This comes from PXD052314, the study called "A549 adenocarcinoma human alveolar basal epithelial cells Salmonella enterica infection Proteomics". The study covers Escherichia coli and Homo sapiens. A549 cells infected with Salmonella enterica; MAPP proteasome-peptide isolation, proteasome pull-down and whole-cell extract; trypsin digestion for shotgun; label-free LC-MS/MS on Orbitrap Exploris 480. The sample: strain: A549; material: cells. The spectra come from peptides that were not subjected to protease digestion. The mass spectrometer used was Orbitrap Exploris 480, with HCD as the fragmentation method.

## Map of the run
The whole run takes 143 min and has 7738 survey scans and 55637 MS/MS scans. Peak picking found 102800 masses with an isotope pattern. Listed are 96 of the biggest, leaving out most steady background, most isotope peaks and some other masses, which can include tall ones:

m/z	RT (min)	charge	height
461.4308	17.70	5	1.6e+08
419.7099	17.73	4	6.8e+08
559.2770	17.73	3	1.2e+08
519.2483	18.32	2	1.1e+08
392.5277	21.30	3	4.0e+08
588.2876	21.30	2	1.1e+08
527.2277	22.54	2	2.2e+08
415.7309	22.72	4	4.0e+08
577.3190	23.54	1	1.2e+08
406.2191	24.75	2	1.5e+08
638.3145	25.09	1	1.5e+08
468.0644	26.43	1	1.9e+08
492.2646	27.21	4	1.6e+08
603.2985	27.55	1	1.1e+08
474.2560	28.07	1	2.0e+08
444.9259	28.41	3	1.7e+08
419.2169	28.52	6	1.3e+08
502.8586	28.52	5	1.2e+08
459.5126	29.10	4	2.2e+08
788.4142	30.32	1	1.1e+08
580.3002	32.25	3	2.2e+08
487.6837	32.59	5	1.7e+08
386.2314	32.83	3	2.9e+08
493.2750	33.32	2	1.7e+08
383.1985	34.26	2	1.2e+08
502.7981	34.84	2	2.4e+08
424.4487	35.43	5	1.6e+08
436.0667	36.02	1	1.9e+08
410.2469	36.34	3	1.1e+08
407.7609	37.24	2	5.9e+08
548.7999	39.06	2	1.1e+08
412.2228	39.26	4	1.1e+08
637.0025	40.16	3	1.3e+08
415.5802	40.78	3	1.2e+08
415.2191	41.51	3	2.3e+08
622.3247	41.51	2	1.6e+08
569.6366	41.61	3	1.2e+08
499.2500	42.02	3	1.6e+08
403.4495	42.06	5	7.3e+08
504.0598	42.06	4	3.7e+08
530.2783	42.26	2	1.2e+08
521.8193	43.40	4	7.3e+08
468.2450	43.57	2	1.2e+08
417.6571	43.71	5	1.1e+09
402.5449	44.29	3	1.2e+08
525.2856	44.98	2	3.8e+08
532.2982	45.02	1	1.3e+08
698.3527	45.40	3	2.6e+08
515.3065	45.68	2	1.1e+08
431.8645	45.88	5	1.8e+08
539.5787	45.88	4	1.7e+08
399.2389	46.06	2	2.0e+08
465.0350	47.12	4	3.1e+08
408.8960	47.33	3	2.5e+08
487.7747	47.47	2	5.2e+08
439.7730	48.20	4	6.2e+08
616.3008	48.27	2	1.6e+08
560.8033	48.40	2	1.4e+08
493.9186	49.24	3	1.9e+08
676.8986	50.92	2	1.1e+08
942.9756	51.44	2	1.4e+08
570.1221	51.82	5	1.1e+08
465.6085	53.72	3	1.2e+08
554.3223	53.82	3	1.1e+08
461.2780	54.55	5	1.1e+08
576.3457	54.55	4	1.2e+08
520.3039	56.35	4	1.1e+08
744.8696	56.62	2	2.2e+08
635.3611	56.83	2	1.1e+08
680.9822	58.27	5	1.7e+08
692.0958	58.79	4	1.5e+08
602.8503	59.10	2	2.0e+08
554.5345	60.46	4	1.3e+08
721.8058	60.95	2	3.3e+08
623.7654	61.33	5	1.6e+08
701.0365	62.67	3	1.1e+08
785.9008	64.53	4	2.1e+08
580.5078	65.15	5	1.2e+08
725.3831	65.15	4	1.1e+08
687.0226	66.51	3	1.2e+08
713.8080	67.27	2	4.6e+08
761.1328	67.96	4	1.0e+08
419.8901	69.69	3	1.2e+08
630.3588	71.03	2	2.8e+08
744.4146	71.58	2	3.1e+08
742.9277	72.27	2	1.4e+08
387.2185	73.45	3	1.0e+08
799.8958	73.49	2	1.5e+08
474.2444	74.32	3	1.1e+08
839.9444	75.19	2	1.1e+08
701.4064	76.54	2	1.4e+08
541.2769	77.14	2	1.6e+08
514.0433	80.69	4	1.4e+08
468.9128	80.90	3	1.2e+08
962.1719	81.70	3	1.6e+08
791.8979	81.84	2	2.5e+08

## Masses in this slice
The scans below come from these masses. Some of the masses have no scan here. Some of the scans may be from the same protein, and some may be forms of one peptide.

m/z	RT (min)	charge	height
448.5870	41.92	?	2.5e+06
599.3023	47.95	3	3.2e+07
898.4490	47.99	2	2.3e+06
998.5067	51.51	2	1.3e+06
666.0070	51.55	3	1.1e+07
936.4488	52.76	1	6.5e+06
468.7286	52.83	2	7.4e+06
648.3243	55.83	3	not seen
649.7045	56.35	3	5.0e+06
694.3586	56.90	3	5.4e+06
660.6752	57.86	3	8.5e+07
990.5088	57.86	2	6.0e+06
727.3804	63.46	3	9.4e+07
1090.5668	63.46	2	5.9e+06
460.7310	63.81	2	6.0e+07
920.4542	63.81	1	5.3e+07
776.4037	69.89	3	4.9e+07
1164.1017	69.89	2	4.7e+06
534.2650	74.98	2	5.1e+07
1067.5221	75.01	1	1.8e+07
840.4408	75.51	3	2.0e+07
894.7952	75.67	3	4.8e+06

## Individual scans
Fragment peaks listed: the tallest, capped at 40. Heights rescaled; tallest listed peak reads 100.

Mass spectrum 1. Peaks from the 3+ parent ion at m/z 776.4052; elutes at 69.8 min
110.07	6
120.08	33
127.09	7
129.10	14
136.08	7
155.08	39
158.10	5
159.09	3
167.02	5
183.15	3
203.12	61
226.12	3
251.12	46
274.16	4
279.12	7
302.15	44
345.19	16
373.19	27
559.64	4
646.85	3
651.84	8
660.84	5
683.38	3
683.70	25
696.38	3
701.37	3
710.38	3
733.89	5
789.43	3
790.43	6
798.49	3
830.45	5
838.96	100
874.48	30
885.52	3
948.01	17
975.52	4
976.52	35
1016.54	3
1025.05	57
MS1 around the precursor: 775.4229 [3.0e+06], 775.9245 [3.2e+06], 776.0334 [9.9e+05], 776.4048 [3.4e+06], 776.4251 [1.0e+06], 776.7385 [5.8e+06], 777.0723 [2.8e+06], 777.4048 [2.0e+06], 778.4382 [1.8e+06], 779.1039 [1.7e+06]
Peak assignments:
Imm-F	120.08
internal PG-CO	127.09
Imm-Y	136.08
internal PG	155.08
a2	251.12
b2	279.12
internal PGF	302.15
internal PGFA	373.19
y19³⁺	683.70
y13²⁺	733.89
y14²⁺	790.43
y15-NH3²⁺	830.45
y15²⁺	838.96
y16²⁺	874.48
y17²⁺	948.01
y18²⁺	976.52
y19-NH3²⁺	1016.54
y19²⁺	1025.05
Sequence: FMPGFAPLTSRGSQQYRALTV [90%]
From: Tubulin beta chain (TUBB, P07437) (or a close relative)

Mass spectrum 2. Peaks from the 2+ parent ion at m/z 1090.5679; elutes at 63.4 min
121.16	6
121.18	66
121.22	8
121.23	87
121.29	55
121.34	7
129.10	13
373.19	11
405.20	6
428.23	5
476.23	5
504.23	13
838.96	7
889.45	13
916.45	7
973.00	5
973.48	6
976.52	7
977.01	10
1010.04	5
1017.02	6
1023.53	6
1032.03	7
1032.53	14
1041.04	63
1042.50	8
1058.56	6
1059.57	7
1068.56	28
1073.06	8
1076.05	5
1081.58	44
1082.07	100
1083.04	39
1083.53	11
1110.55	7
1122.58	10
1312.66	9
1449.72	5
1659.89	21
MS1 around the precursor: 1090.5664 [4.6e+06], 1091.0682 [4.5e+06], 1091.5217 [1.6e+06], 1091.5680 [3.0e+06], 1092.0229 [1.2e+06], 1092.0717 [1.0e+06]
Peak assignments:
internal PGFA	373.19
a5	476.23
b5	504.23
y15²⁺	838.96
b16²⁺	889.45
b17-NH3²⁺	916.45
b18-NH3²⁺	973.00
y18²⁺	976.52
b19-NH3²⁺	1023.53
b19²⁺	1032.03
b19²⁺+i	1032.53
b10	1058.56
precursor-H2O²⁺	1081.58
precursor-NH3²⁺	1082.07
y10	1122.58
b13-H2O	1312.66
y13-NH3	1449.72
y15-NH3	1659.89
Sequence: MPGFAPLTSRGSQQYRALTV [90%]
From: Tubulin beta chain (TUBB, P07437) (or a close relative)

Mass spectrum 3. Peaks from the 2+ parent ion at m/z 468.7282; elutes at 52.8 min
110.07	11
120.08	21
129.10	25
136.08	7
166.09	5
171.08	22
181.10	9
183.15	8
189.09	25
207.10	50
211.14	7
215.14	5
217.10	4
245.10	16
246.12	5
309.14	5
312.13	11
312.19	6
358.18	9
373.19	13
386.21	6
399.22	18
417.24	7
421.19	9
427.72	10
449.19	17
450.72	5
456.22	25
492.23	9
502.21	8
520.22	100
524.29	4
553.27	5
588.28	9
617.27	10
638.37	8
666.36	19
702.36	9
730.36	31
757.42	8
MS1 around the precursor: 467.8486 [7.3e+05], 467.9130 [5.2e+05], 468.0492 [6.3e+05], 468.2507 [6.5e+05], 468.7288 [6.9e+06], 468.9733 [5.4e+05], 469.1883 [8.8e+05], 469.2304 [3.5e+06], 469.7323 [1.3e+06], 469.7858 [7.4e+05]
Peak assignments:
Imm-F	120.08
b2-CH4SO	181.10
internal PL-CO	183.15
y2-H2O	189.09
y2	207.10
internal PL	211.14
internal LT	215.14
a2	217.10
b2	245.10
internal PLT	312.19
internal PGFA	373.19
y4-H2O	399.22
a4	421.19
b4	449.19
b5-CH4SO	456.22
a5	492.23
b5-H2O	502.21
b5	520.22
b6-CH4SO	553.27
b6	617.27
b7-CH4SO	666.36
a7	702.36
b7	730.36
Sequence: M(+15.99)PGFAPLTS [95%]
From: Tubulin beta chain (TUBB, P07437) (or a close relative)

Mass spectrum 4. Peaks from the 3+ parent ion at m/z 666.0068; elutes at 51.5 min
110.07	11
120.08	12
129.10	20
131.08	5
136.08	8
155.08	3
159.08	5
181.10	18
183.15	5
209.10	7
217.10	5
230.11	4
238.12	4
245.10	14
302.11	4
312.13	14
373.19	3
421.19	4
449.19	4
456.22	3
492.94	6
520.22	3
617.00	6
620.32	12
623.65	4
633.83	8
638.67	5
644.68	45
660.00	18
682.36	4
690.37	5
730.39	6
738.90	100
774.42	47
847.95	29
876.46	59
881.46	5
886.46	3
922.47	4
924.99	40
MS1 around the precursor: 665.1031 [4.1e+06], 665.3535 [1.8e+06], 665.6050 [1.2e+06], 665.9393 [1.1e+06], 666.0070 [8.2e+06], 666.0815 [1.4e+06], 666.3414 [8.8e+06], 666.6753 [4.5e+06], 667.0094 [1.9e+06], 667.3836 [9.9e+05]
Relative to scan 3, the neutral mass is about 1059.56 Da heavier. Recurring here: that scan's b2, b4 and b5.
Peak assignments:
Imm-F	120.08
Imm-Y	136.08
internal PG	155.08
b2-CH4SO	181.10
a2	217.10
b3-CH4SO	238.12
b2	245.10
internal PGFA	373.19
a4	421.19
b4	449.19
b5-CH4SO	456.22
b5	520.22
y17³⁺	617.00
y11²⁺	633.83
precursor-CH4SO³⁺	644.68
precursor-H2O³⁺	660.00
y12²⁺	690.37
y13-NH3²⁺	730.39
y13²⁺	738.90
y14²⁺	774.42
y15²⁺	847.95
y16²⁺	876.46
y8	922.47
y17²⁺	924.99
Sequence: M(+15.99)PGFAPLTSRGSQQYRAL [90%]
From: Tubulin beta chain (TUBB, P07437) (or a close relative)

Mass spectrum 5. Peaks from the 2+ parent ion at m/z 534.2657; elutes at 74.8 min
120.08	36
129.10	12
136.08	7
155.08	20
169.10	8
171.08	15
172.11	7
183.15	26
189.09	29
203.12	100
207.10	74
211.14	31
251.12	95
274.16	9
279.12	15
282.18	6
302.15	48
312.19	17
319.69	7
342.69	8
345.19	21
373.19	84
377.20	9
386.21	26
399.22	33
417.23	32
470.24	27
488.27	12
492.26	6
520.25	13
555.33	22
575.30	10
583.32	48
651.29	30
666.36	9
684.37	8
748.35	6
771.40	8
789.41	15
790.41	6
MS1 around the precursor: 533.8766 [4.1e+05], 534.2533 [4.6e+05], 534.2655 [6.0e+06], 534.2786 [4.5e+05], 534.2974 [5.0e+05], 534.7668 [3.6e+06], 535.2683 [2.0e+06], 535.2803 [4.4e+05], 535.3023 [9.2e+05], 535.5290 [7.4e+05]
Relative to scan 3, this peptide measures about 131.08 Da heavier. Shared peaks include scan 3's y2. Moved by the same mass: that scan's b5 to 651.29 (b6 here), b6 to 748.35 (b7 here).
Peak assignments:
Imm-F	120.08
y2-H2O	189.09
y2	207.10
a2	251.12
b2	279.12
internal APL	282.18
internal PGF	302.15
internal PLT	312.19
internal PGFA	373.19
y4-H2O	399.22
y4	417.23
internal PGFAP	470.24
y5	488.27
internal PGFAPL	583.32
b6	651.29
b7	748.35
y8-H2O	771.40
y8	789.41
Sequence: FMPGFAPLTS [99%]
From: Tubulin beta chain (TUBB, P07437) (or a close relative)

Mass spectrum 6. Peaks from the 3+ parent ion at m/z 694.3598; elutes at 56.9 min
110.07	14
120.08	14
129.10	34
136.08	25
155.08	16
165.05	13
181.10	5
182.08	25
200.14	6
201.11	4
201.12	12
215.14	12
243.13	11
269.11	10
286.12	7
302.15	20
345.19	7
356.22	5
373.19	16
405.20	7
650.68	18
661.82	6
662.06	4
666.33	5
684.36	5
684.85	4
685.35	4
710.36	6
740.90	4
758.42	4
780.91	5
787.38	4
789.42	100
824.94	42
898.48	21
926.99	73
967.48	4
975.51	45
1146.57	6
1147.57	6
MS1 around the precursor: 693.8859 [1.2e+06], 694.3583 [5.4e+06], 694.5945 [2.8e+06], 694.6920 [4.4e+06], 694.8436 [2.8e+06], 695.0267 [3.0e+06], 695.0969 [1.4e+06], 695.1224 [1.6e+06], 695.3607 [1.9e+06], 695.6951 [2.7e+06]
Peak assignments:
Imm-F	120.08
Imm-Y	136.08
internal PG	155.08
a2	201.11
y2-H2O	215.14
b3	286.12
internal PGF	302.15
internal PGFA	373.19
y18³⁺	650.68
y12²⁺	684.36
y13²⁺	740.90
y14-NH3²⁺	780.91
y14²⁺	789.42
y15²⁺	824.94
y16²⁺	898.48
y17²⁺	926.99
y18²⁺	975.51
Sequence: MPGFAPLTSRGSQQYRALT [90%]
From: Tubulin beta chain (TUBB, P07437) (or a close relative)

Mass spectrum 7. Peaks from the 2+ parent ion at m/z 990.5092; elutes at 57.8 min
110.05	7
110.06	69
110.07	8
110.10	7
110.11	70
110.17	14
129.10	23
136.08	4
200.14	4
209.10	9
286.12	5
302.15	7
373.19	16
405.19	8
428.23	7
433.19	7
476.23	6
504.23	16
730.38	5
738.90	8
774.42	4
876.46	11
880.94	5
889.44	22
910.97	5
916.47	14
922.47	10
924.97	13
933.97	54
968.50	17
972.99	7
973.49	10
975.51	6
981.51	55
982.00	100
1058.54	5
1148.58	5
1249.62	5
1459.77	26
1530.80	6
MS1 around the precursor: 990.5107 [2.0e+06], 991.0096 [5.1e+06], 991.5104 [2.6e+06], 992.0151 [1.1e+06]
Relative to scan 4, the neutral mass is about 15.99 Da lighter. The peaks in common include scan 4's y8, y13²⁺, y14²⁺ and y16²⁺. Shifted by that mass: scan 4's b4 to 433.19, b5 to 504.23.
Peak assignments:
Imm-Y	136.08
b3	286.12
internal PGF	302.15
internal PGFA	373.19
a4	405.19
b4	433.19
a5	476.23
b5	504.23
y13-NH3²⁺	730.38
y13²⁺	738.90
y14²⁺	774.42
y16²⁺	876.46
b16-NH3²⁺	880.94
b16²⁺	889.44
y17-NH3²⁺	916.47
y8	922.47
b17²⁺	924.97
precursor-H2O²⁺	981.51
precursor-NH3²⁺	982.00
b10	1058.54
y10-NH3	1148.58
y11-NH3	1249.62
y13-NH3	1459.77
y14-NH3	1530.80
Sequence: MPGFAPLTSRGSQQYRAL [90%]
From: Tubulin beta chain (TUBB, P07437) (or a close relative)

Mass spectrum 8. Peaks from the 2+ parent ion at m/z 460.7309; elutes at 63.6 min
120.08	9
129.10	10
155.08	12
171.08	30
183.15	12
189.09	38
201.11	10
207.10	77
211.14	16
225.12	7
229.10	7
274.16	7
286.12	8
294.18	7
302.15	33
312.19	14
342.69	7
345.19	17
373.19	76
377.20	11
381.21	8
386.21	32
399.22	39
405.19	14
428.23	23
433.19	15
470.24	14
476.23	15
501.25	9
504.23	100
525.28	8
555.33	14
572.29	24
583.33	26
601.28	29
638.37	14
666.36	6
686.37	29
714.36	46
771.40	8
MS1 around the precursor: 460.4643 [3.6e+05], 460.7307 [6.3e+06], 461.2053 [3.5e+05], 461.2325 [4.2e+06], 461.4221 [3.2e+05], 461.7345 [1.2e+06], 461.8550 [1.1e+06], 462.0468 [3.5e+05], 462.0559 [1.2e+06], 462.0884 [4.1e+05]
Against scan 3, the neutral mass is about 15.99 Da lighter. The peaks in common include scan 3's y2. Moved by the same mass: that scan's b2 to 229.10, b4 to 433.19, b5 to 504.23, b6 to 601.28, b7 to 714.36.
Peak assignments:
Imm-F	120.08
internal PG	155.08
internal PL-CO	183.15
y2-H2O	189.09
a2	201.11
y2	207.10
internal PL	211.14
b2	229.10
b3	286.12
internal PLT-H2O	294.18
internal PGF	302.15
internal PLT	312.19
internal PGFA	373.19
y4-H2O	399.22
a4	405.19
b4	433.19
a5	476.23
b5	504.23
internal PGFAPL	583.33
b6	601.28
a7	686.37
b7	714.36
y8-H2O	771.40
Sequence: MPGFAPLTS [90%]
From: Tubulin beta chain (TUBB, P07437) (or a close relative)

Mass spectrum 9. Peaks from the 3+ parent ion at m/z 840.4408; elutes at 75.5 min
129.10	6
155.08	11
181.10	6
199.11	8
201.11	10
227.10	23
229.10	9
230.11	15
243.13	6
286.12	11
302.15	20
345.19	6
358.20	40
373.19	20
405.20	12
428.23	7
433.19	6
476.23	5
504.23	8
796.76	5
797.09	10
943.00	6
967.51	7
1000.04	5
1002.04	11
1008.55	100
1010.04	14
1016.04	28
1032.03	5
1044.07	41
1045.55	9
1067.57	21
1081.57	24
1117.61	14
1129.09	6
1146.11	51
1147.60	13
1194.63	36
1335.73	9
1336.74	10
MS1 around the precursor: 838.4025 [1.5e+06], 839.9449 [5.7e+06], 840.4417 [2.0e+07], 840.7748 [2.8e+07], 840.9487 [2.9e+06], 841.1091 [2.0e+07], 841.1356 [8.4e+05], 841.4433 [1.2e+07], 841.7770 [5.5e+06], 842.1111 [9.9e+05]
Relative to scan 2, the neutral mass is about 339.18 Da heavier. Shared peaks include that scan's b5 and b19²⁺. Moved by the same mass, divided by the ion's charge: scan 2's y15²⁺ to 1008.55 (y18²⁺ here), y18²⁺ to 1146.11 (y21²⁺ here).
Peak assignments:
internal PG	155.08
internal PE-CO	199.11
a2	201.11
internal PE	227.10
b2	229.10
y2-H2O	243.13
b3	286.12
internal PGF	302.15
y3	358.20
internal PGFA	373.19
a4	405.20
b4	433.19
a5	476.23
b5	504.23
y22³⁺	796.76
y18-NH3²⁺	1000.04
y18²⁺	1008.55
b19²⁺	1032.03
y19²⁺	1044.07
b20²⁺	1081.57
y20²⁺	1117.61
y21²⁺	1146.11
Sequence: MPGFAPLTSRGSQQYRALTVPEL [90%]
From: Tubulin beta chain (TUBB, P07437) (or a close relative)

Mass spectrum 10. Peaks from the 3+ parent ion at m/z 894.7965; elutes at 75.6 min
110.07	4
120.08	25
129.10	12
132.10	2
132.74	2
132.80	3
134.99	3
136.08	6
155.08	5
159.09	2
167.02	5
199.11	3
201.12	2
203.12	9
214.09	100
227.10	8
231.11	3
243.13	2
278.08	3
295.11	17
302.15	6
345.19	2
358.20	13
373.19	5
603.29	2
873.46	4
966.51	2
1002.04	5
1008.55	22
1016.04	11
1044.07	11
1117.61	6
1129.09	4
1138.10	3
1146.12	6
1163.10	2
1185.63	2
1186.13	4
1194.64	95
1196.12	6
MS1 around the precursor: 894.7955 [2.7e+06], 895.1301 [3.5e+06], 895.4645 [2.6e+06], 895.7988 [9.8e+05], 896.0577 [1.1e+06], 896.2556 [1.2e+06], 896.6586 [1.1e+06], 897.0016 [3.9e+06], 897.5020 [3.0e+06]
Relative to scan 9, the neutral mass is about 163.07 Da heavier. Shared peaks include scan 9's y3, y18²⁺, y19²⁺, y20²⁺ and y21²⁺. Moved by the same mass, divided by the ion's charge: that scan's b20²⁺ to 1163.10 (b21²⁺ here).
Peak assignments:
Imm-F	120.08
y1	132.10
Imm-Y	136.08
internal PG	155.08
internal PE-CO	199.11
internal TV	201.12
internal PE	227.10
b2-CH4SO	231.11
y2-H2O	243.13
b2	295.11
internal PGF	302.15
y3	358.20
internal PGFA	373.19
precursor-CH4SO³⁺	873.46
y18²⁺	1008.55
y19²⁺	1044.07
y20²⁺	1117.61
y21²⁺	1146.12
b21²⁺	1163.10
y22-H2O²⁺	1185.63
y22-NH3²⁺	1186.13
y22²⁺	1194.64
Sequence: FM(+15.99)PGFAPLTSRGSQQYRALTVPEL [90%]
From: Tubulin beta chain (TUBB, P07437) (or a close relative)

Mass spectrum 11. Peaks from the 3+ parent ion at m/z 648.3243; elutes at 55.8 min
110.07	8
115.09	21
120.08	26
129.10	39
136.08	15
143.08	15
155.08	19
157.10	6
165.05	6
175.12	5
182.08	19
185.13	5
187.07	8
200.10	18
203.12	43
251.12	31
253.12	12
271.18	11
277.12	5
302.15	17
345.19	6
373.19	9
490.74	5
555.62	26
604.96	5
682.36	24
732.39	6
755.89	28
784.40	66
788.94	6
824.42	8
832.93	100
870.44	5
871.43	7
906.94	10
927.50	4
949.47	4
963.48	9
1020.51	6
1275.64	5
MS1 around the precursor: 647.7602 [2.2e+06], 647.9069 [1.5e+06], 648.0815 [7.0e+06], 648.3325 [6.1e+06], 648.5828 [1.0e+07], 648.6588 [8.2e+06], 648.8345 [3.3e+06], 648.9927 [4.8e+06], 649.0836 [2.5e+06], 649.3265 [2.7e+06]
Against scan 1, this peptide measures about 384.24 Da lighter. Moved by the same mass, divided by the ion's charge: scan 1's y16²⁺ to 682.36 (y12²⁺ here), y17²⁺ to 755.89 (y13²⁺ here), y18²⁺ to 784.40 (y14²⁺ here), y19²⁺ to 832.93 (y15²⁺ here), y19³⁺ to 555.62 (y15³⁺ here).
Peak assignments:
Imm-F	120.08
Imm-Y	136.08
internal PG	155.08
y1	175.12
a2	251.12
internal PGF	302.15
internal PGFA	373.19
y15³⁺	555.62
y12²⁺	682.36
y13²⁺	755.89
y14²⁺	784.40
y15²⁺	832.93
y8-H2O	963.48
y11-NH3	1275.64
Sequence: FMPGFAPLTSRGSQQYR [90%]
From: Tubulin beta chain (TUBB, P07437) (or a close relative)

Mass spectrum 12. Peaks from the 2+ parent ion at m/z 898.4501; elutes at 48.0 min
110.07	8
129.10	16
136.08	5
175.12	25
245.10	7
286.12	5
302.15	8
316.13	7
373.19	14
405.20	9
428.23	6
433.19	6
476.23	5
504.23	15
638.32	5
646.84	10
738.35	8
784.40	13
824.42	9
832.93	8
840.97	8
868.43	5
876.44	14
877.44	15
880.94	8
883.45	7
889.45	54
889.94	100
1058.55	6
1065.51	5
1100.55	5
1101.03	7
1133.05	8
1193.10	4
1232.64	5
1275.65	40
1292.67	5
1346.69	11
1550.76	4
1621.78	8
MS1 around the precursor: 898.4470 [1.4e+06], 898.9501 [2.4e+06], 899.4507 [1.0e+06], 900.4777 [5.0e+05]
Against scan 11, the neutral mass is about 147.07 Da lighter. Shared peaks include scan 11's y1, y14²⁺ and y15²⁺.
Peak assignments:
Imm-Y	136.08
y1	175.12
b3	286.12
internal PGF	302.15
internal PGFA	373.19
a4	405.20
b4	433.19
b5	504.23
y11-NH3²⁺	638.32
y11²⁺	646.84
y6	738.35
y14²⁺	784.40
y15-NH3²⁺	824.42
y15²⁺	832.93
y7-H2O	876.44
y7-H2O+i	877.44
precursor-H2O²⁺	889.45
precursor-NH3²⁺	889.94
b10	1058.55
y9-NH3	1065.51
y11-NH3	1275.65
y11	1292.67
y12-NH3	1346.69
y14-NH3	1550.76
b15	1621.78
Sequence: MPGFAPLTSRGSQQYR [90%]
From: Tubulin beta chain (TUBB, P07437) (or a close relative)

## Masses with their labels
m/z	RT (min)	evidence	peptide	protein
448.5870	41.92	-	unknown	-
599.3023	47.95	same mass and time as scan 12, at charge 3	MPGFAPLTSRGSQQYR	TUBB (or a close relative)
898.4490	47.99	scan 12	MPGFAPLTSRGSQQYR	TUBB (or a close relative)
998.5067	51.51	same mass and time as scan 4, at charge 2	M(+15.99)PGFAPLTSRGSQQYRAL	TUBB (or a close relative)
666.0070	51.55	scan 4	M(+15.99)PGFAPLTSRGSQQYRAL	TUBB (or a close relative)
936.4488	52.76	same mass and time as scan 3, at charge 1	M(+15.99)PGFAPLTS	TUBB (or a close relative)
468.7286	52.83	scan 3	M(+15.99)PGFAPLTS	TUBB (or a close relative)
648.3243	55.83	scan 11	FMPGFAPLTSRGSQQYR	TUBB (or a close relative)
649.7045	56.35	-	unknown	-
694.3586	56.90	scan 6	MPGFAPLTSRGSQQYRALT	TUBB (or a close relative)
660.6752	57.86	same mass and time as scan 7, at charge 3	MPGFAPLTSRGSQQYRAL	TUBB (or a close relative)
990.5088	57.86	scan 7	MPGFAPLTSRGSQQYRAL	TUBB (or a close relative)
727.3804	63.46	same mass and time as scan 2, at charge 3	MPGFAPLTSRGSQQYRALTV	TUBB (or a close relative)
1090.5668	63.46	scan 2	MPGFAPLTSRGSQQYRALTV	TUBB (or a close relative)
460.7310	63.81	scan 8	MPGFAPLTS	TUBB (or a close relative)
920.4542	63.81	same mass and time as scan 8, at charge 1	MPGFAPLTS	TUBB (or a close relative)
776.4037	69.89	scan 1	FMPGFAPLTSRGSQQYRALTV	TUBB (or a close relative)
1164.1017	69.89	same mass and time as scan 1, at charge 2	FMPGFAPLTSRGSQQYRALTV	TUBB (or a close relative)
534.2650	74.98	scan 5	FMPGFAPLTS	TUBB (or a close relative)
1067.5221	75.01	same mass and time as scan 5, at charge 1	FMPGFAPLTS	TUBB (or a close relative)
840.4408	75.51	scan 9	MPGFAPLTSRGSQQYRALTVPEL	TUBB (or a close relative)
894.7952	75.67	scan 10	FM(+15.99)PGFAPLTSRGSQQYRALTVPEL	TUBB (or a close relative)

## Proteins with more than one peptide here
- Scans 1, 2, 3, 4, 5, 6, 7, 8, 9, 10, 11 and 12: 10 peptides of Tubulin beta chain (TUBB, P07437). These scans cover residues 266-289 of its 444 residues. Each could also come from a close relative.